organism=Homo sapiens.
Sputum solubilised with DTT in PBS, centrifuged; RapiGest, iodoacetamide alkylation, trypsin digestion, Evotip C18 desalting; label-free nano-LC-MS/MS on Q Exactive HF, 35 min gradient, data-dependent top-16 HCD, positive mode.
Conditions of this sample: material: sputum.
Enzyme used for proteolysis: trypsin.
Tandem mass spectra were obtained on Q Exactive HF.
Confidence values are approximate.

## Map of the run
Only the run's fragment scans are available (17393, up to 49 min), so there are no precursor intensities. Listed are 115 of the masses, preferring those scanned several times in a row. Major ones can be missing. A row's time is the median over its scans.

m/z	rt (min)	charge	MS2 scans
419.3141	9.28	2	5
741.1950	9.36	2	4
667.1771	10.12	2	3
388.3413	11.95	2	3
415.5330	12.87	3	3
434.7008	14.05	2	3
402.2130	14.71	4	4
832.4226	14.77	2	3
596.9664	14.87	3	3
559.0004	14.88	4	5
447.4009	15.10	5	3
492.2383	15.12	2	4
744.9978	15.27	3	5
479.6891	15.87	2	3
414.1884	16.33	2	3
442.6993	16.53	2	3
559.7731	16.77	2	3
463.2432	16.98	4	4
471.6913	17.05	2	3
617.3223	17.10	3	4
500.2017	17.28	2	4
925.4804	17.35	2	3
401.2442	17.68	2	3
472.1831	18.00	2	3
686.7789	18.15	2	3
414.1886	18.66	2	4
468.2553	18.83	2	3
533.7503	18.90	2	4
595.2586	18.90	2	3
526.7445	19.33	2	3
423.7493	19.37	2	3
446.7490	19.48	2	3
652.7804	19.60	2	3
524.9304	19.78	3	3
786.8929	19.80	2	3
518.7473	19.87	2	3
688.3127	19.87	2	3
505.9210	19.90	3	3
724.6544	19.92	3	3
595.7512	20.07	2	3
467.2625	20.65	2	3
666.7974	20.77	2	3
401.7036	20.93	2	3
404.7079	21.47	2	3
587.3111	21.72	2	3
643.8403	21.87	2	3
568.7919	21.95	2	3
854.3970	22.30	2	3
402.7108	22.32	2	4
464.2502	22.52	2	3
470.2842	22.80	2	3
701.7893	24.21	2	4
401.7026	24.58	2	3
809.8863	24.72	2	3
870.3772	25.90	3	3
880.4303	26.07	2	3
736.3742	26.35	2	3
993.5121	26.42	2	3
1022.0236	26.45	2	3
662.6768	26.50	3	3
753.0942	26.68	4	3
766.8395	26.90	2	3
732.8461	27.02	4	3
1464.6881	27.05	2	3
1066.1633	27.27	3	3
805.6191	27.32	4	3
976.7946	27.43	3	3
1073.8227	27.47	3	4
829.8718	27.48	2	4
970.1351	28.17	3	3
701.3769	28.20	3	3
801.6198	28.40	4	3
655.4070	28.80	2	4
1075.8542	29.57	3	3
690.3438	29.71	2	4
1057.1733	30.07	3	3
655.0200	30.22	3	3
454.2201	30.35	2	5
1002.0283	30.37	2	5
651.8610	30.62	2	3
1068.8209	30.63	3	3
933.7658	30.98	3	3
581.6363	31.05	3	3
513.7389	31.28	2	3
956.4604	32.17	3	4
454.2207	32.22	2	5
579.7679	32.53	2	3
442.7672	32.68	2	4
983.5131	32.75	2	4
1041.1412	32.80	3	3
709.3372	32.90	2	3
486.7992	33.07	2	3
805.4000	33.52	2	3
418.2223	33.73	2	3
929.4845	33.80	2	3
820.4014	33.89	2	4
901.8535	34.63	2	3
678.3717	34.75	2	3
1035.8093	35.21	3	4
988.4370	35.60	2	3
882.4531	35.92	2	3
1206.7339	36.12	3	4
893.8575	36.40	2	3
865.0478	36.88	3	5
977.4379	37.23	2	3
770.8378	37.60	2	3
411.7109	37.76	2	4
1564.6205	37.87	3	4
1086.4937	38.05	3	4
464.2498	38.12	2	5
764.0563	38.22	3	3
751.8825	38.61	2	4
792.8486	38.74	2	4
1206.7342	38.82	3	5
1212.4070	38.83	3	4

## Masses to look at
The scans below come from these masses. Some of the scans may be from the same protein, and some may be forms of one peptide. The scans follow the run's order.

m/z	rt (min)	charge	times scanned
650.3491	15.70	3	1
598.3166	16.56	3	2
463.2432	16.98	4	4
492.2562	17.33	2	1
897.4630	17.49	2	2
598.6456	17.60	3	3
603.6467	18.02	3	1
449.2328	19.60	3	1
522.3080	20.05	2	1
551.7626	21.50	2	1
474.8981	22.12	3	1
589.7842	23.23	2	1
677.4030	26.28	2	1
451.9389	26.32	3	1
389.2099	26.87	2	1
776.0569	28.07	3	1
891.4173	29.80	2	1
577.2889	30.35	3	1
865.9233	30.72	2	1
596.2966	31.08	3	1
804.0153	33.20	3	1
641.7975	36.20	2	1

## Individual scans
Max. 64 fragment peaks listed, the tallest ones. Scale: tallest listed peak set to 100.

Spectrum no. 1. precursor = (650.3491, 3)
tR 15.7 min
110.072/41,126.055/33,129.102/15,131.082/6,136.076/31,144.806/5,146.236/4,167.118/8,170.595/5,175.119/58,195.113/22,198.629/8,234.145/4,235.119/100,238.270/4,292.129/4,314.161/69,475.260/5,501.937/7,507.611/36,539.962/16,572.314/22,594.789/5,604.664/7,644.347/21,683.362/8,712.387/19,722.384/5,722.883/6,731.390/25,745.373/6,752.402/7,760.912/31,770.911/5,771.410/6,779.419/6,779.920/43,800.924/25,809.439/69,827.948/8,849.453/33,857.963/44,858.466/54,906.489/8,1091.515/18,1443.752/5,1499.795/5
Interpreted peaks: 110.072 -> imm H | 167.118 -> internal PP-CO | 175.119 -> y1 | 195.113 -> internal PP | 235.119 -> b2 | 314.161 -> b3-H2O | 539.962 -> y13³⁺ | 572.314 -> y14³⁺ | 604.664 -> y15³⁺ | 644.347 -> precursor-H2O³⁺ | 712.387 -> y11²⁺ | 760.912 -> y12²⁺ | 809.439 -> y13²⁺ | 849.453 -> y14-NH3²⁺ | 857.963 -> y14²⁺ | 858.466 -> y14²⁺+i | 906.489 -> y15²⁺
Candidate: HPPPPPFQNQQRPPRR
How sure: fairly confident
Protein: Proline-rich protein 4 (PRR4, Q16378)

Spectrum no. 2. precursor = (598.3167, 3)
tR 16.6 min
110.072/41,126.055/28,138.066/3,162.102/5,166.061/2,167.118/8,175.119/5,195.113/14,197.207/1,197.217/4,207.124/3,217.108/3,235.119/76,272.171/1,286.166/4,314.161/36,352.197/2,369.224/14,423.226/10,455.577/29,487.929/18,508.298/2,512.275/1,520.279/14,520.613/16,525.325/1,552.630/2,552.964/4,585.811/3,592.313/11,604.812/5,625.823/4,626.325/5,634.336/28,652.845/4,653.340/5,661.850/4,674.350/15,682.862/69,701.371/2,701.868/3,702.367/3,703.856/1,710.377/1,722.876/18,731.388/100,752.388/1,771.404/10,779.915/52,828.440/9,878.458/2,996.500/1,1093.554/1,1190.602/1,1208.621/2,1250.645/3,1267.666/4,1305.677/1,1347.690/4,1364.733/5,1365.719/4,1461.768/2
Relative to scan 1, this peptide measures about 156.10 Da lighter. Recurring here: scan 1's b2 and y1. Moved by the same mass, divided by the ion's charge: scan 1's y11²⁺ to 634.336 (y10²⁺ here), y12²⁺ to 682.862 (y11²⁺ here), y13²⁺ to 731.388 (y12²⁺ here), y13³⁺ to 487.929 (y12³⁺ here), y14²⁺ to 779.915 (y13²⁺ here).
Interpreted peaks: 110.072 -> imm H | 167.118 -> internal PP-CO | 175.119 -> y1 | 195.113 -> internal PP | 207.124 -> a2 | 217.108 -> b2-H2O | 235.119 -> b2 | 272.171 -> y2 | 314.161 -> b3-H2O | 352.197 -> y3-NH3 | 369.224 -> y3 | 487.929 -> y12³⁺ | 508.298 -> y4-NH3 | 512.275 -> y8²⁺ | 520.279 -> y13³⁺ | 520.613 -> y13³⁺+i | 525.325 -> y4 | 552.630 -> y14³⁺ | 585.811 -> y9²⁺ | 592.313 -> precursor-H2O³⁺ | 625.823 -> y10-NH3²⁺ | 626.325 -> y10-NH3²⁺+i | 634.336 -> y10²⁺ | 674.350 -> y11-NH3²⁺ | 682.862 -> y11²⁺ | 703.856 -> b12-H2O²⁺ | 722.876 -> y12-NH3²⁺ | 731.388 -> y12²⁺ | 752.388 -> b7-H2O | 771.404 -> y13-NH3²⁺ | 779.915 -> y13²⁺ | 828.440 -> y14²⁺ | 878.458 -> y7-NH3 | 1250.645 -> y10-NH3 | 1267.666 -> y10 | 1347.690 -> y11-NH3 | 1461.768 -> y12
Candidate: HPPPPPFQNQQRPPR
How sure: confident
Protein: Proline-rich protein 4 (PRR4, Q16378)

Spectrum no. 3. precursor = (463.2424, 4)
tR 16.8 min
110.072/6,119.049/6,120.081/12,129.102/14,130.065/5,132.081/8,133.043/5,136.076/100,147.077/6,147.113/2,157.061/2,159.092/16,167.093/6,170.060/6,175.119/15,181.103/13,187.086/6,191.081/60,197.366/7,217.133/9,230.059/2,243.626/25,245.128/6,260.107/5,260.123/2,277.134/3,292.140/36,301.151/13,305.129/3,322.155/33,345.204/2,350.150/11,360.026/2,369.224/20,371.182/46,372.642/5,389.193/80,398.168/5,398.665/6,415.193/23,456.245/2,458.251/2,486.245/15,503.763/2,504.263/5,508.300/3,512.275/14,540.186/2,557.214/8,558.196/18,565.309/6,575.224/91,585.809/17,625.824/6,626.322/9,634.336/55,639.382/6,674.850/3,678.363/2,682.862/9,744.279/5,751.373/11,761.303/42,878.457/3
Compared with scan 2, this peptide measures about 57.01 Da heavier. Recurring here: that scan's y1, y3, y8²⁺, y9²⁺, y10²⁺ and y11²⁺. Moved by the same mass: that scan's b2 to 292.140.
Interpreted peaks: 110.072 -> imm H | 120.081 -> imm F | 167.093 -> a1 | 175.119 -> y1 | 243.626 -> b4²⁺ | 292.140 -> b2 | 369.224 -> y3 | 371.182 -> b3-H2O | 389.193 -> b3 | 458.251 -> a4 | 486.245 -> b4 | 503.763 -> y8-NH3²⁺ | 508.300 -> y4-NH3 | 512.275 -> y8²⁺ | 585.809 -> y9²⁺ | 625.824 -> y10-NH3²⁺ | 626.322 -> y10-NH3²⁺+i | 634.336 -> y10²⁺ | 682.862 -> y11²⁺ | 878.457 -> y7-NH3
Candidate: H[Carbamidomethyl]PPPPPFQNQQRPPR
How sure: tentative
Close rivals: [Carbamidomethyl]-HPPPPPFQNQQRPPR, doubtful
The doubt is over which residue is modified.
Protein: Proline-rich protein 4 (PRR4, Q16378), if the peptide is right

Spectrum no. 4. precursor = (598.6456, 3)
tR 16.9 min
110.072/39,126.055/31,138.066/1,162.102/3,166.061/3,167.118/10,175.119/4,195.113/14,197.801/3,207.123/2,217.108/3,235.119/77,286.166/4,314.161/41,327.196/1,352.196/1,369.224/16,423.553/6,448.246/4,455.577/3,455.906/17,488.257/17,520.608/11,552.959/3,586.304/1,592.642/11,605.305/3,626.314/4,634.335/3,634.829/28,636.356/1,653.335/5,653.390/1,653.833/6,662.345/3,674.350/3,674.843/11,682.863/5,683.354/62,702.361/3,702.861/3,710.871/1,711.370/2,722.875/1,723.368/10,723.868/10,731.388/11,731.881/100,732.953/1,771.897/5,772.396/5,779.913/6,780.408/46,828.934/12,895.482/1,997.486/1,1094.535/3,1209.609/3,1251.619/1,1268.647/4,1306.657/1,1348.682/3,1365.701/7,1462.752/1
Against scan 2, the neutral mass is about 0.99 Da heavier. Recurring here: scan 2's b2, y1 and y3. Moved by the same mass, divided by the ion's charge: that scan's y9²⁺ to 586.304, y10 to 1268.647, y10²⁺ to 634.829, y11²⁺ to 683.354, y12 to 1462.752.
Interpreted peaks: 110.072 -> imm H | 167.118 -> internal PP-CO | 175.119 -> y1 | 195.113 -> internal PP | 207.123 -> a2 | 217.108 -> b2-H2O | 235.119 -> b2 | 314.161 -> b3-H2O | 327.196 -> y5²⁺ | 352.196 -> y3-NH3 | 369.224 -> y3 | 448.246 -> y7²⁺ | 488.257 -> y12³⁺ | 520.608 -> y13³⁺ | 552.959 -> y14³⁺ | 586.304 -> y9²⁺ | 592.642 -> precursor-H2O³⁺ | 626.314 -> y10-NH3²⁺ | 634.829 -> y10²⁺ | 636.356 -> y5-NH3 | 653.390 -> y5 | 674.843 -> y11-NH3²⁺ | 683.354 -> y11²⁺ | 723.368 -> y12-NH3²⁺ | 723.868 -> y12-NH3²⁺+i | 731.881 -> y12²⁺ | 771.897 -> y13-NH3²⁺ | 772.396 -> y13-NH3²⁺+i | 780.408 -> y13²⁺ | 828.934 -> y14²⁺ | 895.482 -> y7 | 1251.619 -> y10-NH3 | 1268.647 -> y10 | 1348.682 -> y11-NH3 | 1365.701 -> y11 | 1462.752 -> y12
Candidate: HPPPPPFQ[Deamidated]NQQRPPR
How sure: fairly confident
Protein: Proline-rich protein 4 (PRR4, Q16378)

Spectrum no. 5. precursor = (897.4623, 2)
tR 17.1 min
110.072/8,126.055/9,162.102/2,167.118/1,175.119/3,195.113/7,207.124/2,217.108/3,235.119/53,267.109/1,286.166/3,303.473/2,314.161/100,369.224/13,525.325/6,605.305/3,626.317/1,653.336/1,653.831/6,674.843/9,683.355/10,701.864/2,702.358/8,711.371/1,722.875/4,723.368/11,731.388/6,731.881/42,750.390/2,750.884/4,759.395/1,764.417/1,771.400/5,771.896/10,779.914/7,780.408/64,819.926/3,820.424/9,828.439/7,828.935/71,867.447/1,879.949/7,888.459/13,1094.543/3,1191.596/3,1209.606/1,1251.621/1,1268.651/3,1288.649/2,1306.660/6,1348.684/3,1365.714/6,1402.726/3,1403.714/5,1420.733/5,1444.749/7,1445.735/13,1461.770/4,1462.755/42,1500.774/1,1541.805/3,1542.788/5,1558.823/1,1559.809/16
The same neutral mass as scan 4, at another charge and at about the same time. Shared peaks include scan 4's y3, y10, y11, y11²⁺, y12, y12²⁺, y13²⁺ and y14²⁺.
Interpreted peaks: 110.072 -> imm H | 167.118 -> internal PP-CO | 175.119 -> y1 | 195.113 -> internal PP | 207.124 -> a2 | 217.108 -> b2-H2O | 235.119 -> b2 | 314.161 -> b3-H2O | 369.224 -> y3 | 525.325 -> y4 | 626.317 -> y10-NH3²⁺ | 674.843 -> y11-NH3²⁺ | 683.355 -> y11²⁺ | 723.368 -> y12-NH3²⁺ | 731.881 -> y12²⁺ | 764.417 -> y6-NH3 | 771.896 -> y13-NH3²⁺ | 780.408 -> y13²⁺ | 820.424 -> y14-NH3²⁺ | 828.935 -> y14²⁺ | 888.459 -> precursor-H2O²⁺ | 1251.621 -> y10-NH3 | 1268.651 -> y10 | 1348.684 -> y11-NH3 | 1365.714 -> y11 | 1445.735 -> y12-NH3 | 1462.755 -> y12 | 1542.788 -> y13-NH3 | 1559.809 -> y13
Candidate: HPPPPPFQ[Deamidated]NQQRPPR
How sure: tentative
Close rivals: HPPPPPFQNQ[Deamidated]QRPPR, doubtful; HPPPPPFQNQQ[Deamidated]RPPR, doubtful; HPPPPPFQN[Deamidated]QQRPPR, doubtful
The doubt is over which residue is modified.
Protein: Proline-rich protein 4 (PRR4, Q16378)

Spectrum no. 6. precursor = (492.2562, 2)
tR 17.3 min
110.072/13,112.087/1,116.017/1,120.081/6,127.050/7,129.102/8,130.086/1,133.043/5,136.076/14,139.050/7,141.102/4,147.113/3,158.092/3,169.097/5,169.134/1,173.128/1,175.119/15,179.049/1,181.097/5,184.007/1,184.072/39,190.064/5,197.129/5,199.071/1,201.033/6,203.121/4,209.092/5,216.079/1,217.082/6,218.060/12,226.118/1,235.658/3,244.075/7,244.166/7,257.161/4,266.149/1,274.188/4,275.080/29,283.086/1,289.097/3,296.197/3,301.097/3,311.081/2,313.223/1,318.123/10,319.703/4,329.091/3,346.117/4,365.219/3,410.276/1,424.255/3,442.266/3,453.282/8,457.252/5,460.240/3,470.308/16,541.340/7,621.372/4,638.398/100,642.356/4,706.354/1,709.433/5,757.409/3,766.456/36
Interpreted peaks: 112.087 -> imm R-NH3 | 133.043 -> imm C(cam) | 141.102 -> internal AP-CO | 158.092 -> y1-NH3 | 169.097 -> internal AP | 169.134 -> internal PV-CO | 175.119 -> y1 | 190.064 -> a2 | 197.129 -> internal PV | 218.060 -> b2 | 226.118 -> internal GAP | 257.161 -> y2-NH3 | 266.149 -> internal PAP | 274.188 -> y2 | 275.080 -> b3 | 289.097 -> internal C[Carbamidomethyl]GA | 296.197 -> internal PVV | 318.123 -> a4 | 319.703 -> y6²⁺ | 346.117 -> b4 | 365.219 -> internal PAPV | 453.282 -> y4-NH3 | 470.308 -> y4 | 541.340 -> y5 | 621.372 -> y6-NH3 | 638.398 -> y6 | 709.433 -> y7 | 766.456 -> y8
Candidate: GC[Carbamidomethyl]GAPAPVVR
How sure: confident
Protein: Lactoperoxidase (LPO, P22079)

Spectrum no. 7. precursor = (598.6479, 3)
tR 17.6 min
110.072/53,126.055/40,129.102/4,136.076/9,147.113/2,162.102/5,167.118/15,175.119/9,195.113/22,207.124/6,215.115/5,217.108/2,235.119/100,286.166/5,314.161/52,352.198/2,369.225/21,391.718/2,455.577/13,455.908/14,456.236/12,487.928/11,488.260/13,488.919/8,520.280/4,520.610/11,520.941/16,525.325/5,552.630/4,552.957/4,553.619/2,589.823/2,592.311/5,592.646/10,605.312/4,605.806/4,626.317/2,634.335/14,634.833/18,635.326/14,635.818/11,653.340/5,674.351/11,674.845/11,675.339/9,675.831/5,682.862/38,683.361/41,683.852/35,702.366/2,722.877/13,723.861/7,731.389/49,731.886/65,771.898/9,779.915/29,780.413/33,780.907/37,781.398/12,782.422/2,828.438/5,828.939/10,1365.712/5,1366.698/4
Interpreted peaks: 110.072 -> imm H | 167.118 -> internal PP-CO | 175.119 -> y1 | 195.113 -> internal PP | 207.124 -> a2 | 215.115 -> b4²⁺ | 217.108 -> b2-H2O | 235.119 -> b2 | 314.161 -> b3-H2O | 352.198 -> y3-NH3 | 369.225 -> y3 | 487.928 -> y12³⁺ | 488.260 -> y12³⁺+i | 520.280 -> y13³⁺ | 520.610 -> y13³⁺+i | 520.941 -> y13³⁺+2i | 525.325 -> y4 | 552.630 -> y14³⁺ | 592.311 -> precursor-H2O³⁺ | 592.646 -> precursor-NH3³⁺ | 634.335 -> y10²⁺ | 634.833 -> y10²⁺+i | 674.351 -> y11-NH3²⁺ | 682.862 -> y11²⁺ | 683.361 -> y11²⁺+i | 722.877 -> y12-NH3²⁺ | 731.389 -> y12²⁺ | 731.886 -> y12²⁺+i | 779.915 -> y13²⁺ | 780.413 -> y13²⁺+i | 780.907 -> y13²⁺+2i | 828.438 -> y14²⁺ | 828.939 -> y14²⁺+i
Candidate: HPPPPPFQNQQRPPR selected as M+1
How sure: tentative
Close rivals: HPPPPPFQNQQ[Deamidated]RPPR, doubtful; HPPPPPFQNQ[Deamidated]QRPPR, doubtful
Protein: Proline-rich protein 4 (PRR4, Q16378)

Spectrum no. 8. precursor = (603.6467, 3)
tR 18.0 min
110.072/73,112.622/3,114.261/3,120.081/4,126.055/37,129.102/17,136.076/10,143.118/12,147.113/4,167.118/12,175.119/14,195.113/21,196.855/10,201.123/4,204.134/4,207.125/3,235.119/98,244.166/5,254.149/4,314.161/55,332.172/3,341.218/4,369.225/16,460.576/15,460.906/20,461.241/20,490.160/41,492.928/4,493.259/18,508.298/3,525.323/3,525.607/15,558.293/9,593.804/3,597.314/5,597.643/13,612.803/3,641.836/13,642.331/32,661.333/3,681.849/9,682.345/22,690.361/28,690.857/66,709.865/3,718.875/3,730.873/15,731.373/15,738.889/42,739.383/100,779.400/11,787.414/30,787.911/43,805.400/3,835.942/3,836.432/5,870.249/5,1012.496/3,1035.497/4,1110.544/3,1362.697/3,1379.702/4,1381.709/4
Interpreted peaks: nothing assigned
Candidate: no reliable match

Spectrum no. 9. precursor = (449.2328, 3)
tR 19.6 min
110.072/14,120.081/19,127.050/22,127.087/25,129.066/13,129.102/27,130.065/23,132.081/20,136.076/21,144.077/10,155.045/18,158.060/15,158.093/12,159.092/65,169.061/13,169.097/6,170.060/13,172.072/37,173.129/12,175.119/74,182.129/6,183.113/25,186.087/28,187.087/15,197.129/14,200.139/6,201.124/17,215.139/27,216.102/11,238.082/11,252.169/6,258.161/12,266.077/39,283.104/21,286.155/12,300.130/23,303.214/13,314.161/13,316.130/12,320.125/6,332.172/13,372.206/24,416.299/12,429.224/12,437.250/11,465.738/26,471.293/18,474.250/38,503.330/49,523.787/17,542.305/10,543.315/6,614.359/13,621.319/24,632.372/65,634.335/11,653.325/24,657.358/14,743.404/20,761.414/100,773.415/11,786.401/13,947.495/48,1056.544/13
Interpreted peaks: 144.077 -> a2 | 155.045 -> b2-NH3 | 158.093 -> y1-NH3 | 159.092 -> imm W | 172.072 -> b2 | 173.129 -> internal SL-CO | 175.119 -> y1 | 183.113 -> internal SL-H2O | 186.087 -> internal GQ | 200.139 -> y3-NH3²⁺ | 201.124 -> internal SL | 252.169 -> y4²⁺ | 258.161 -> internal VW-CO | 283.104 -> b3-NH3 | 286.155 -> internal VW | 300.130 -> b3 | 303.214 -> y2 | 316.130 -> internal WE | 372.206 -> y6-H2O²⁺ | 416.299 -> y3 | 465.738 -> y7-NH3²⁺ | 474.250 -> y7²⁺ | 503.330 -> y4 | 523.787 -> y8²⁺ | 614.359 -> y5-H2O | 632.372 -> y5 | 743.404 -> y6-H2O | 761.414 -> y6 | 947.495 -> y7
Candidate: NGQVWEESLKR
How sure: confident
Protein: Lactoperoxidase (LPO, P22079)

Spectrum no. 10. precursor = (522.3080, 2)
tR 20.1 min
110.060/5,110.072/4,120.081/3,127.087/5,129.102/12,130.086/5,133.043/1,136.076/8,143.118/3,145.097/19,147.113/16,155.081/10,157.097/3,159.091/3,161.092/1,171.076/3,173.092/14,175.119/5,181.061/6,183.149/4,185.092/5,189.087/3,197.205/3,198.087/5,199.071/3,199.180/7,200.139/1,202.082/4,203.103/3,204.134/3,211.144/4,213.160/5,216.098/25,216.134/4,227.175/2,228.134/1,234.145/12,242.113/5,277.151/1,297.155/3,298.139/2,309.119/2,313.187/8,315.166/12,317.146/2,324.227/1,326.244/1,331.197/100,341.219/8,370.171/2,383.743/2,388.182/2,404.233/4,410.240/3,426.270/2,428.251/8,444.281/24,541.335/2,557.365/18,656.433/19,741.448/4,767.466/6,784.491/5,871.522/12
Interpreted peaks: 129.102 -> y1-H2O | 130.086 -> y1-NH3 | 145.097 -> a2 | 147.113 -> y1 | 155.081 -> b2-H2O | 157.097 -> internal PS-CO | 161.092 -> internal TS-CO | 171.076 -> internal TS-H2O | 173.092 -> b2 | 183.149 -> internal LP-CO | 185.092 -> internal PS | 189.087 -> internal TS | 198.087 -> internal SQ-H2O | 199.180 -> internal LL-CO | 200.139 -> internal QV-CO | 211.144 -> internal LP | 213.160 -> internal VL | 216.098 -> internal SQ | 216.134 -> y2-H2O | 227.175 -> internal LL | 228.134 -> internal QV | 234.145 -> y2 | 242.113 -> b3-H2O | 297.155 -> internal SQV-H2O | 313.187 -> y3-H2O | 315.166 -> internal SQV | 317.146 -> internal TSQ | 324.227 -> internal LLP | 326.244 -> internal VLL | 331.197 -> y3 | 341.219 -> internal QVL | 370.171 -> b4-H2O | 383.743 -> y7-H2O²⁺ | 388.182 -> b4 | 426.270 -> y4-H2O | 428.251 -> internal SQVL | 444.281 -> y4 | 557.365 -> y5 | 656.433 -> y6 | 767.466 -> y7-NH3 | 784.491 -> y7 | 871.522 -> y8
Candidate: ATSQVLLPSK
How sure: confident
Protein: Immunoglobulin heavy constant mu (IGHM, P01871) (or a close relative)

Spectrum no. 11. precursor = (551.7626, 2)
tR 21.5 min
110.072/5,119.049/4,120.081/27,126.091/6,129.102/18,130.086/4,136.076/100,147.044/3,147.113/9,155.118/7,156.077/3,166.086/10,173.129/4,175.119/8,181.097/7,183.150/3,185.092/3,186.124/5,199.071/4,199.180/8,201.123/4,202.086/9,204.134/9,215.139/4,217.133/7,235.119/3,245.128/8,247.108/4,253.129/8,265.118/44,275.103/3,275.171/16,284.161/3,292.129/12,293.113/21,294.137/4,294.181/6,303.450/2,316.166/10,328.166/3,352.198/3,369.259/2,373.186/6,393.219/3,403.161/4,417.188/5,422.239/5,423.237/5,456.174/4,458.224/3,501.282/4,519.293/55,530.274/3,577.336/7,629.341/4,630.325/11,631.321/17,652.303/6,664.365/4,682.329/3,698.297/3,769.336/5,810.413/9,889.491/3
Interpreted peaks: 120.081 -> imm F | 129.102 -> y1-H2O | 130.086 -> y1-NH3 | 136.076 -> imm Y | 147.113 -> y1 | 186.124 -> y2-H2O | 204.134 -> y2 | 217.133 -> internal PF-CO | 245.128 -> internal PF | 265.118 -> a2 | 275.103 -> b2-H2O | 275.171 -> y3 | 292.129 -> internal YQ | 293.113 -> b2 | 316.166 -> internal PFA | 373.186 -> internal QPF | 422.239 -> y4 | 456.174 -> b3 | 519.293 -> y5 | 630.325 -> y6-NH3 | 810.413 -> y7
Candidate: YEYQPFAGK
How sure: confident
Protein: WD repeat-containing protein 1 (WDR1, O75083)

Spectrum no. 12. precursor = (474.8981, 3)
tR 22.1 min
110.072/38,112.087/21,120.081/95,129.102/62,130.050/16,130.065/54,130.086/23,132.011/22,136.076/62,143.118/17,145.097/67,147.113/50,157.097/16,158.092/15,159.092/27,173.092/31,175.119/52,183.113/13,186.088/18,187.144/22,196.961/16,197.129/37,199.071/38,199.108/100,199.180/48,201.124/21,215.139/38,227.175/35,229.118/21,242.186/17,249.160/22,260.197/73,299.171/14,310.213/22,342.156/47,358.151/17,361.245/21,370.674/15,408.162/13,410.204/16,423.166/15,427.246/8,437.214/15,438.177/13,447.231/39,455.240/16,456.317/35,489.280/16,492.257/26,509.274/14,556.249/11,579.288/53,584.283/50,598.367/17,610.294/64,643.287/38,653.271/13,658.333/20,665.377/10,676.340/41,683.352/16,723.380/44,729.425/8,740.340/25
Interpreted peaks: 110.072 -> imm H | 112.087 -> imm R-NH3 | 120.081 -> imm F | 158.092 -> y1-NH3 | 175.119 -> y1 | 342.156 -> b3 | 370.674 -> y6²⁺ | 427.246 -> a4 | 437.214 -> internal GHLE | 455.240 -> b4 | 492.257 -> y4-CH4SO | 579.288 -> y5-CH4SO | 584.283 -> b5 | 643.287 -> y5 | 676.340 -> y6-CH4SO | 683.352 -> b6 | 740.340 -> y6
Candidate: FGHLEVPSSM[Oxidation]FR
How sure: confident
Protein: Lactoperoxidase (LPO, P22079)

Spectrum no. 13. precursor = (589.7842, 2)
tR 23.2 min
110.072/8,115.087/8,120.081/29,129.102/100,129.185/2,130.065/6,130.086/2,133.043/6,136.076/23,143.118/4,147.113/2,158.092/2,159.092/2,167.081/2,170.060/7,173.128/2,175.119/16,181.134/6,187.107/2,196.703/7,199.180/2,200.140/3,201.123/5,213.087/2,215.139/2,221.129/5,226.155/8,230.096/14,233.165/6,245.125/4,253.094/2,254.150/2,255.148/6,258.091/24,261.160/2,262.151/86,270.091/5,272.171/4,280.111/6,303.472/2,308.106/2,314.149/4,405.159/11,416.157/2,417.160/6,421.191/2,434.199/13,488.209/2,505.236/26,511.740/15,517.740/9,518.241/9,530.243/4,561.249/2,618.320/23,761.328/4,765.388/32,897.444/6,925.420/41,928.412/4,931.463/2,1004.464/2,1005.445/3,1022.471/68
Interpreted peaks: 120.081 -> imm F | 129.102 -> a1 | 133.043 -> imm C(cam) | 158.092 -> y1-NH3 | 175.119 -> y1 | 226.155 -> a2 | 230.096 -> internal PC[Carbamidomethyl]-CO | 233.165 -> internal FL-CO | 245.125 -> y2-NH3 | 254.150 -> b2 | 258.091 -> internal PC[Carbamidomethyl] | 261.160 -> internal FL | 262.151 -> y2 | 280.111 -> internal C[Carbamidomethyl]F-CO | 308.106 -> internal C[Carbamidomethyl]F | 405.159 -> internal PC[Carbamidomethyl]F | 421.191 -> internal C[Carbamidomethyl]FL | 434.199 -> y4 | 488.209 -> y5-NH3 | 505.236 -> y5 | 511.740 -> y9²⁺ | 518.241 -> internal PC[Carbamidomethyl]FL | 561.249 -> b4 | 618.320 -> y6 | 765.388 -> y7 | 925.420 -> y8 | 1005.445 -> y9-NH3 | 1022.471 -> y9
Candidate: [Carbamidomethyl]-VPC[Carbamidomethyl]FLAGDSR
How sure: fairly confident
Protein: Lactoperoxidase (LPO, P22079)

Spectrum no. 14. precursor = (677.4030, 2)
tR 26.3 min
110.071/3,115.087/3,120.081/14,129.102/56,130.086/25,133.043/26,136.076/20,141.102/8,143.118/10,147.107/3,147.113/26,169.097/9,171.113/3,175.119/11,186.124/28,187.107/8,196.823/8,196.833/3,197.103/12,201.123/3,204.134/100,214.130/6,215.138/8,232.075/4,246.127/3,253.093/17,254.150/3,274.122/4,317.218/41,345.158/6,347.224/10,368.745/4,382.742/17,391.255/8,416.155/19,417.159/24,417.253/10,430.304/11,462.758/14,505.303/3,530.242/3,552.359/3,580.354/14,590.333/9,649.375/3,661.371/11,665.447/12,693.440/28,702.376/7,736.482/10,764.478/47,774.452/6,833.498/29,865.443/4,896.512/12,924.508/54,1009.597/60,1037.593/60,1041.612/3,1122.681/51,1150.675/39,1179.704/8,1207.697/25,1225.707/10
Interpreted peaks: 129.102 -> y1-H2O | 130.086 -> y1-NH3 | 133.043 -> imm C(cam) | 143.118 -> internal LG-CO | 147.113 -> y1 | 171.113 -> internal LG | 186.124 -> y2-H2O | 187.107 -> y2-NH3 | 197.103 -> b2-NH3 | 204.134 -> y2 | 214.130 -> b2 | 232.075 -> internal AC[Carbamidomethyl] | 246.127 -> internal C[Carbamidomethyl]L-CO | 254.150 -> internal VGP | 274.122 -> internal C[Carbamidomethyl]L | 317.218 -> y3 | 345.158 -> internal LAC[Carbamidomethyl] | 347.224 -> b7²⁺ | 382.742 -> b8²⁺ | 430.304 -> y4 | 462.758 -> b9²⁺ | 552.359 -> a6 | 580.354 -> b6 | 590.333 -> y5 | 661.371 -> y6 | 665.447 -> a7 | 693.440 -> b7 | 736.482 -> a8 | 764.478 -> b8 | 774.452 -> y7 | 896.512 -> a9 | 924.508 -> b9 | 1009.597 -> a10 | 1037.593 -> b10 | 1041.612 -> y10 | 1122.681 -> a11 | 1150.675 -> b11 | 1179.704 -> a12 | 1207.697 -> b12
Candidate: GRVGPLLAC[Carbamidomethyl]LLGK
How sure: confident
Protein: Lactoperoxidase (LPO, P22079)

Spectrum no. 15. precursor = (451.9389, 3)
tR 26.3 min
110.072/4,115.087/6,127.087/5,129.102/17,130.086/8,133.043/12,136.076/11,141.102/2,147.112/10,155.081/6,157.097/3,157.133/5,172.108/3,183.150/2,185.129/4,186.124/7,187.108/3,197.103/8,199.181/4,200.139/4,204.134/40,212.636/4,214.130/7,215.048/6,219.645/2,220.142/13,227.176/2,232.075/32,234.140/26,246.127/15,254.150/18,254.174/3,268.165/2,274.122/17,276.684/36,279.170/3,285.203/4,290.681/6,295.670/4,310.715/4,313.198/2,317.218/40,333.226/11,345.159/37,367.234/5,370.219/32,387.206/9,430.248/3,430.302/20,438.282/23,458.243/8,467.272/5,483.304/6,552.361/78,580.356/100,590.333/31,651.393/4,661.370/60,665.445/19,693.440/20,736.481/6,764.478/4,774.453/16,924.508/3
Same neutral mass as scan 14, at another charge and at about the same time. Recurring here: that scan's b9, y1, y2, y3, y4, y5, y6 and y7.
Interpreted peaks: 127.087 -> internal GP-CO | 129.102 -> y1-H2O | 130.086 -> y1-NH3 | 133.043 -> imm C(cam) | 147.112 -> y1 | 155.081 -> internal GP | 157.097 -> internal VG | 157.133 -> internal LA-CO | 185.129 -> internal LA | 186.124 -> y2-H2O | 187.108 -> y2-NH3 | 197.103 -> b2-NH3 | 199.181 -> internal LL-CO | 204.134 -> y2 | 214.130 -> b2 | 227.176 -> internal LL | 232.075 -> internal AC[Carbamidomethyl] | 234.140 -> b5²⁺ | 246.127 -> internal C[Carbamidomethyl]L-CO | 254.150 -> internal VGP | 268.165 -> internal GPL | 274.122 -> internal C[Carbamidomethyl]L | 285.203 -> a3 | 290.681 -> b6²⁺ | 295.670 -> y5²⁺ | 313.198 -> b3 | 317.218 -> y3 | 345.159 -> internal LAC[Carbamidomethyl] | 367.234 -> internal VGPL | 370.219 -> b4 | 387.206 -> internal C[Carbamidomethyl]LL | 430.302 -> y4 | 458.243 -> internal LLAC[Carbamidomethyl] | 467.272 -> b5 | 552.361 -> a6 | 580.356 -> b6 | 590.333 -> y5 | 661.370 -> y6 | 665.445 -> a7 | 693.440 -> b7 | 736.481 -> a8 | 764.478 -> b8 | 774.453 -> y7 | 924.508 -> b9
Candidate: GRVGPLLAC[Carbamidomethyl]LLGK
How sure: confident
Protein: Lactoperoxidase (LPO, P22079)

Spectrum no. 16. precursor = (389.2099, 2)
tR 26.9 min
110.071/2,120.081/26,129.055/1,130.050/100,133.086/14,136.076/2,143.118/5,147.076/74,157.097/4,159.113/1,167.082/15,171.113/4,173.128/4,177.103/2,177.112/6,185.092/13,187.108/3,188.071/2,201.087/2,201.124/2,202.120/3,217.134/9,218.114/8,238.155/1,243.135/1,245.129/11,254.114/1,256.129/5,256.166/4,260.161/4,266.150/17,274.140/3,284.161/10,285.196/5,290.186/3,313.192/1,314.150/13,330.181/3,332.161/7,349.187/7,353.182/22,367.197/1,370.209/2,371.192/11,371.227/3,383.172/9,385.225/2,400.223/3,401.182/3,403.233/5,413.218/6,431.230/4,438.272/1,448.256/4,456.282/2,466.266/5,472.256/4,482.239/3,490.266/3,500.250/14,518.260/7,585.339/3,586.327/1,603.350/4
Interpreted peaks: 120.081 -> imm F | 130.050 -> y1-NH3 | 147.076 -> y1 | 157.097 -> internal PS-CO | 159.113 -> internal SV-CO | 167.082 -> internal PS-H2O | 173.128 -> internal SL-CO | 185.092 -> internal PS | 187.108 -> internal SV | 201.124 -> internal SL | 217.134 -> a2 | 243.135 -> y2-NH3 | 245.129 -> b2 | 256.129 -> internal SVS-H2O | 260.161 -> y2 | 266.150 -> internal PSV-H2O | 274.140 -> internal SVS | 284.161 -> internal PSV | 314.150 -> b3-H2O | 332.161 -> b3 | 371.192 -> internal PSVS | 403.233 -> a4 | 413.218 -> b4-H2O | 431.230 -> b4 | 490.266 -> a5 | 500.250 -> b5-H2O | 518.260 -> b5
Candidate: FPSVSLQ
How sure: fairly confident
Protein: Proline-rich protein 4 (PRR4, Q16378)

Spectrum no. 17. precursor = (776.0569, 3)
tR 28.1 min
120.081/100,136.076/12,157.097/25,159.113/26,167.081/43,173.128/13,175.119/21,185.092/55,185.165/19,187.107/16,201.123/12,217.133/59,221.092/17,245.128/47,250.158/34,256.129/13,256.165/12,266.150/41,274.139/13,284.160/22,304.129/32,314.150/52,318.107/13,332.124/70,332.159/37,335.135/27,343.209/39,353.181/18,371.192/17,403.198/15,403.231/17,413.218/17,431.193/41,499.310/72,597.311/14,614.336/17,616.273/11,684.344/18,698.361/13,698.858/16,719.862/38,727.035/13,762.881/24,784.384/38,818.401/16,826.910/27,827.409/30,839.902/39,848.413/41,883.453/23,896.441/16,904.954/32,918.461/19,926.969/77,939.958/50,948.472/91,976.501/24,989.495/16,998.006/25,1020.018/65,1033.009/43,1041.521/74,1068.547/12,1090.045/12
Interpreted peaks: 120.081 -> imm F | 157.097 -> internal PS-CO | 159.113 -> internal SV-CO | 167.081 -> internal PS-H2O | 173.128 -> internal SL-CO | 175.119 -> y1 | 185.092 -> internal PS | 187.107 -> internal SV | 201.123 -> internal SL | 217.133 -> a2 | 245.128 -> b2 | 250.158 -> y4²⁺ | 256.129 -> internal SVS-H2O | 266.150 -> internal PSV-H2O | 274.139 -> internal SVS | 284.160 -> internal PSV | 314.150 -> b3-H2O | 332.159 -> b3 | 343.209 -> y3 | 353.181 -> internal LQE-H2O | 371.192 -> internal LQE | 413.218 -> b4-H2O | 499.310 -> y4 | 597.311 -> y9²⁺ | 614.336 -> y5 | 684.344 -> y11²⁺ | 719.862 -> y12²⁺ | 727.035 -> y19³⁺ | 784.384 -> y13²⁺ | 839.902 -> y14-NH3²⁺ | 848.413 -> y14²⁺ | 896.441 -> y15-NH3²⁺ | 904.954 -> y15²⁺ | 939.958 -> y16-NH3²⁺ | 948.472 -> y16²⁺ | 989.495 -> y17-NH3²⁺ | 998.006 -> y17²⁺ | 1033.009 -> y18-NH3²⁺ | 1041.521 -> y18²⁺ | 1090.045 -> y19²⁺
Candidate: FPSVSLQEASSFFQ[Deamidated]RDRPAR
How sure: fairly confident
Protein: Proline-rich protein 4 (PRR4, Q16378)

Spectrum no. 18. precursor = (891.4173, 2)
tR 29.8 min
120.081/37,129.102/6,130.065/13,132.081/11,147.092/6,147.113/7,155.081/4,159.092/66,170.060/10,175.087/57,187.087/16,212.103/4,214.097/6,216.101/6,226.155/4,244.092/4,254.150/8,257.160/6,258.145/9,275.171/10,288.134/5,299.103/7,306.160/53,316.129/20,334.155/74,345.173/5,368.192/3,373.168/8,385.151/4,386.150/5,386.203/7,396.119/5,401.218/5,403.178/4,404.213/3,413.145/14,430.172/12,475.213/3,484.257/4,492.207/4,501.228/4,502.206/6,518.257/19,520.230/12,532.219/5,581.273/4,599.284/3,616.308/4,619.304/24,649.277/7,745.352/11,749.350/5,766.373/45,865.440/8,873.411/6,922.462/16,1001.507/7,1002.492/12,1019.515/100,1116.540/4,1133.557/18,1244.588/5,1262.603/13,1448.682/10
Interpreted peaks: 120.081 -> imm F | 129.102 -> y1-H2O | 147.113 -> y1 | 155.081 -> internal PG | 159.092 -> imm W | 212.103 -> internal NP | 244.092 -> internal EN | 254.150 -> internal PGV | 257.160 -> y2-H2O | 258.145 -> y2-NH3 | 275.171 -> y2 | 288.134 -> internal WE-CO | 306.160 -> a2 | 316.129 -> internal WE | 334.155 -> b2 | 345.173 -> internal WW-CO | 368.192 -> internal NPGV | 373.168 -> internal WW | 386.203 -> y3-H2O | 401.218 -> internal PGVF | 404.213 -> y3 | 430.172 -> internal WEN | 492.207 -> internal FTNE | 501.228 -> y4-NH3 | 502.206 -> internal WWE | 518.257 -> y4 | 520.230 -> b3 | 616.308 -> internal PGVFTN | 619.304 -> y5 | 649.277 -> b4 | 749.350 -> y6-NH3 | 766.373 -> y6 | 865.440 -> y7 | 922.462 -> y8 | 1001.507 -> y9-H2O | 1002.492 -> y9-NH3 | 1019.515 -> y9 | 1116.540 -> y10-NH3 | 1133.557 -> y10 | 1244.588 -> y11-H2O | 1262.603 -> y11 | 1448.682 -> y12
Candidate: FWWENPGVFTNEQK
How sure: confident
Protein: Lactoperoxidase (LPO, P22079)

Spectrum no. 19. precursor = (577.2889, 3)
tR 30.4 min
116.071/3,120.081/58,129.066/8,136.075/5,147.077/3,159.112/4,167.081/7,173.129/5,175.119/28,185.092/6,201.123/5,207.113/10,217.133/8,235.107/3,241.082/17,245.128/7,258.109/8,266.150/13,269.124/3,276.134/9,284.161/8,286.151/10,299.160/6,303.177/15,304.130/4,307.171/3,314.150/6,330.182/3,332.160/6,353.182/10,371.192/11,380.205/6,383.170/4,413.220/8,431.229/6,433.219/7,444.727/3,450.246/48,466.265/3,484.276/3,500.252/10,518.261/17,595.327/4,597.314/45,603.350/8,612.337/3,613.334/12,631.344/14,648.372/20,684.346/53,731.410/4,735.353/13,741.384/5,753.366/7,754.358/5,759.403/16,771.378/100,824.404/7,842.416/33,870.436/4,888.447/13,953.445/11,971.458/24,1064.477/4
Relative to scan 16, this peptide measures about 952.44 Da heavier. The peaks in common include scan 16's b2, b3, b4 and b5.
Interpreted peaks: 120.081 -> imm F | 167.081 -> internal PS-H2O | 173.129 -> internal SL-CO | 175.119 -> y1 | 185.092 -> internal PS | 201.123 -> internal SL | 207.113 -> internal SF-CO | 217.133 -> a2 | 235.107 -> internal SF | 245.128 -> b2 | 258.109 -> internal QE | 266.150 -> internal PSV-H2O | 276.134 -> internal FQ | 284.161 -> internal PSV | 286.151 -> y2-NH3 | 299.160 -> y4²⁺ | 303.177 -> y2 | 314.150 -> b3-H2O | 332.160 -> b3 | 353.182 -> internal LQE-H2O | 371.192 -> internal LQE | 413.220 -> b4-H2O | 431.229 -> b4 | 433.219 -> y3-NH3 | 450.246 -> y3 | 484.276 -> internal PSVSL | 500.252 -> b5-H2O | 518.261 -> b5 | 597.314 -> y4 | 603.350 -> a6 | 612.337 -> internal PSVSLQ | 613.334 -> b6-H2O | 631.344 -> b6 | 684.346 -> y5 | 731.410 -> a7 | 753.366 -> y6-H2O | 754.358 -> y6-NH3 | 759.403 -> b7 | 771.378 -> y6 | 824.404 -> y7-H2O | 842.416 -> y7 | 870.436 -> b8-H2O | 888.447 -> b8 | 953.445 -> y8-H2O | 971.458 -> y8
Candidate: FPSVSLQEASSFFQR
How sure: confident
Protein: Proline-rich protein 4 (PRR4, Q16378)

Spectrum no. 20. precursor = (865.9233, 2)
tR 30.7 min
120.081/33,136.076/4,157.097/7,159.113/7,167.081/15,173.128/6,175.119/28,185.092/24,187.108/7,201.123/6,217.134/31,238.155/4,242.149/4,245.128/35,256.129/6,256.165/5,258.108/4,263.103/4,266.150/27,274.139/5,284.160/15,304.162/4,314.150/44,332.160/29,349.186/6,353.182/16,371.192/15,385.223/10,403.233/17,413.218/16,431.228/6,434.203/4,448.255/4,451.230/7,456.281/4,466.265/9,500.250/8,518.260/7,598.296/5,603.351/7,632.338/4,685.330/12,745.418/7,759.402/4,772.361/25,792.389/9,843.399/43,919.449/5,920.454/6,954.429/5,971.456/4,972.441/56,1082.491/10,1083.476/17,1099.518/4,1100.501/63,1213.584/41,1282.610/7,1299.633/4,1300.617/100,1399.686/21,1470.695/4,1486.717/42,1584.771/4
Compared with scan 19, the neutral mass is about 0.99 Da heavier. The peaks in common include scan 19's b2, b3, b4, b5, b7 and y1. Shifted by that mass: scan 19's y2 to 304.162, y3 to 451.230, y4 to 598.296, y5 to 685.330, y6 to 772.361.
Interpreted peaks: 120.081 -> imm F | 157.097 -> internal PS-CO | 159.113 -> internal SV-CO | 167.081 -> internal PS-H2O | 173.128 -> internal SL-CO | 175.119 -> y1 | 185.092 -> internal PS | 187.108 -> internal SV | 201.123 -> internal SL | 217.134 -> a2 | 242.149 -> internal LQ | 245.128 -> b2 | 256.129 -> internal SVS-H2O | 258.108 -> internal QE | 266.150 -> internal PSV-H2O | 274.139 -> internal SVS | 284.160 -> internal PSV | 304.162 -> y2 | 314.150 -> b3-H2O | 332.160 -> b3 | 353.182 -> internal LQE-H2O | 371.192 -> internal LQE | 403.233 -> a4 | 413.218 -> b4-H2O | 431.228 -> b4 | 434.203 -> y3-NH3 | 451.230 -> y3 | 500.250 -> b5-H2O | 518.260 -> b5 | 598.296 -> y4 | 685.330 -> y5 | 759.402 -> b7 | 772.361 -> y6 | 792.389 -> y14²⁺ | 843.399 -> y7 | 954.429 -> y8-H2O | 972.441 -> y8 | 1082.491 -> y9-H2O | 1083.476 -> y9-NH3 | 1100.501 -> y9 | 1213.584 -> y10 | 1282.610 -> y11-H2O | 1300.617 -> y11 | 1399.686 -> y12 | 1486.717 -> y13
Candidate: FPSVSLQEASSFFQ[Deamidated]R
How sure: confident
Protein: Proline-rich protein 4 (PRR4, Q16378)

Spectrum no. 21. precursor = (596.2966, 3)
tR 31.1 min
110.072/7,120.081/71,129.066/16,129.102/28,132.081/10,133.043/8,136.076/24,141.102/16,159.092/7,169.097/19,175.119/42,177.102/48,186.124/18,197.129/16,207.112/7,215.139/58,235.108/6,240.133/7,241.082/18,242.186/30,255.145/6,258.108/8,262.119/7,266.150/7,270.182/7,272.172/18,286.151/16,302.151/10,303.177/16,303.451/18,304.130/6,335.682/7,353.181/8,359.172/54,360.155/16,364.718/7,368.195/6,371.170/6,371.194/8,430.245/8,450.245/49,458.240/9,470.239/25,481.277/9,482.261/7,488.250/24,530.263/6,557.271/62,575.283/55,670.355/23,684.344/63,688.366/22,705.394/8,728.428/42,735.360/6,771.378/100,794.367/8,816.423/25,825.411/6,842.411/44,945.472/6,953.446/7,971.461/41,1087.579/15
Relative to scan 19, this peptide measures about 57.02 Da heavier. Shared peaks include scan 19's y1, y2, y3, y5, y6, y7 and y8. Shifted by that mass: that scan's b2 to 302.151, b4 to 488.250, b5 to 575.283, b6 to 688.366, b7 to 816.423.
Interpreted peaks: 120.081 -> imm F | 175.119 -> y1 | 177.102 -> a1 | 207.112 -> internal SF-CO | 235.108 -> internal SF | 258.108 -> internal QE | 286.151 -> y2-NH3 | 302.151 -> b2 | 303.177 -> y2 | 353.181 -> internal LQE-H2O | 371.170 -> b3-H2O | 371.194 -> internal LQE | 450.245 -> y3 | 470.239 -> b4-H2O | 488.250 -> b4 | 557.271 -> b5-H2O | 575.283 -> b5 | 670.355 -> b6-H2O | 684.344 -> y5 | 688.366 -> b6 | 771.378 -> y6 | 816.423 -> b7 | 842.411 -> y7 | 945.472 -> b8 | 953.446 -> y8-H2O | 971.461 -> y8
Candidate: [Carbamidomethyl]-FPSVSLQEASSFFQR
How sure: leaning
Protein: Proline-rich protein 4 (PRR4, Q16378), if the peptide is right

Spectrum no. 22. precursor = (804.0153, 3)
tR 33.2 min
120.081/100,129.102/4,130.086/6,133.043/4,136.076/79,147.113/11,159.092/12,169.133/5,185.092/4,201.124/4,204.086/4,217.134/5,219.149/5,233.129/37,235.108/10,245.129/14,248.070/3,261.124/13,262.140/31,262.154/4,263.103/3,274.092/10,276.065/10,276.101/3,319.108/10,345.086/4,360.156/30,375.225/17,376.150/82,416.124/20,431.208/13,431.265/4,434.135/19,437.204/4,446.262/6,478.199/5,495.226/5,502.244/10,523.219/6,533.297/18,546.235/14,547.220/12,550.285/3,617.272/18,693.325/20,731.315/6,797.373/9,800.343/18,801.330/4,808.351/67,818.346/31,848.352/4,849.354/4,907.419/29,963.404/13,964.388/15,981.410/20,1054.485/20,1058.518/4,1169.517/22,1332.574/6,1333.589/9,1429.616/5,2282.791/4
Interpreted peaks: 120.081 -> imm F | 129.102 -> y1-H2O | 130.086 -> y1-NH3 | 133.043 -> imm C(cam) | 136.076 -> imm Y | 147.113 -> y1 | 159.092 -> imm W | 185.092 -> a2 | 217.134 -> internal PF-CO | 233.129 -> internal YP-CO | 235.108 -> internal DF-CO | 245.129 -> internal PF | 248.070 -> internal C[Carbamidomethyl]S | 261.124 -> internal YP | 262.140 -> y2 | 263.103 -> internal DF | 276.065 -> internal DC[Carbamidomethyl] | 319.108 -> internal C[Carbamidomethyl]SA | 360.156 -> b3 | 375.225 -> y3 | 376.150 -> internal PYD | 431.208 -> internal PFW | 434.135 -> internal DC[Carbamidomethyl]SA | 446.262 -> y4 | 502.244 -> internal PFWA | 523.219 -> internal PYDF | 533.297 -> y5 | 546.235 -> b4 | 617.272 -> b5 | 693.325 -> y6 | 731.315 -> b6 | 800.343 -> b7-H2O | 808.351 -> y7 | 818.346 -> b7 | 907.419 -> y8 | 963.404 -> b8-H2O | 964.388 -> b8-NH3 | 981.410 -> b8 | 1054.485 -> y9 | 1169.517 -> y10 | 1332.574 -> y11
Candidate: DPFWANSYPYDFVDC[Carbamidomethyl]SAIDK
How sure: confident
Protein: Lactoperoxidase (LPO, P22079)

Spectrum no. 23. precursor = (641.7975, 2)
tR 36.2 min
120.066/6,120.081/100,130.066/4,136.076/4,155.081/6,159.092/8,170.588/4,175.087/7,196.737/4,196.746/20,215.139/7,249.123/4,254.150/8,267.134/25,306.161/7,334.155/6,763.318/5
Against scan 18, this peptide measures about 499.24 Da lighter. Shared peaks include that scan's b2. Shifted by that mass: that scan's y5 to 120.066 (y1 here), y6 to 267.134 (y2 here).
Interpreted peaks: 120.066 -> y1 | 120.081 -> imm F | 155.081 -> internal PG | 159.092 -> imm W | 249.123 -> y2-H2O | 254.150 -> internal PGV | 267.134 -> y2 | 306.161 -> a2 | 334.155 -> b2 | 763.318 -> b5
Candidate: FWWENPGVFT
How sure: fairly confident
Protein: Lactoperoxidase (LPO, P22079)

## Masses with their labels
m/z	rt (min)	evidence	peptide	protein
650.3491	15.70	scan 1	HPPPPPFQNQQRPPRR	PRR4
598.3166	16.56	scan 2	HPPPPPFQNQQRPPR	PRR4
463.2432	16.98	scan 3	H[Carbamidomethyl]PPPPPFQNQQRPPR (uncertain)	PRR4, if the peptide is right
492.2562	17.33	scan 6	GC[Carbamidomethyl]GAPAPVVR	LPO
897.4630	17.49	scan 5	HPPPPPFQ[Deamidated]NQQRPPR (site uncertain)	PRR4
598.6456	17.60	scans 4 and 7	HPPPPPFQ[Deamidated]NQQRPPR	PRR4
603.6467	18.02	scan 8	no label	-
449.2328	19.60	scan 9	NGQVWEESLKR	LPO
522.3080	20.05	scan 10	ATSQVLLPSK	IGHM (or a close relative)
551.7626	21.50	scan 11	YEYQPFAGK	WDR1
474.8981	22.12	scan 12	FGHLEVPSSM[Oxidation]FR	LPO
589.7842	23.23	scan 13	[Carbamidomethyl]-VPC[Carbamidomethyl]FLAGDSR	LPO
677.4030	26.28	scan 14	GRVGPLLAC[Carbamidomethyl]LLGK	LPO
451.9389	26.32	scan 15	GRVGPLLAC[Carbamidomethyl]LLGK	LPO
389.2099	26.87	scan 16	FPSVSLQ	PRR4
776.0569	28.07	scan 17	FPSVSLQEASSFFQ[Deamidated]RDRPAR	PRR4
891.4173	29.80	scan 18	FWWENPGVFTNEQK	LPO
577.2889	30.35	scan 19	FPSVSLQEASSFFQR	PRR4
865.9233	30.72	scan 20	FPSVSLQEASSFFQ[Deamidated]R	PRR4
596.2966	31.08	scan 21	[Carbamidomethyl]-FPSVSLQEASSFFQR (uncertain)	PRR4, if the peptide is right
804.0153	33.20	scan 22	DPFWANSYPYDFVDC[Carbamidomethyl]SAIDK	LPO
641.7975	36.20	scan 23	FWWENPGVFT	LPO

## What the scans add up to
- Scans 1, 2, 4, 5, 7, 16, 17, 19 and 20: 5 peptides of Proline-rich protein 4 (PRR4, Q16378). These scans cover residues 82-97 and 107-126 of its 134 residues. Scans 3 and 21 may belong here too.
- Scans 6, 9, 12, 13, 14, 15, 18, 22 and 23: 8 peptides of Lactoperoxidase (LPO, P22079). These scans cover residues 87-97, 122-131, 363-372, 466-477, 622-634, 645-658 and 682-701 of its 712 residues.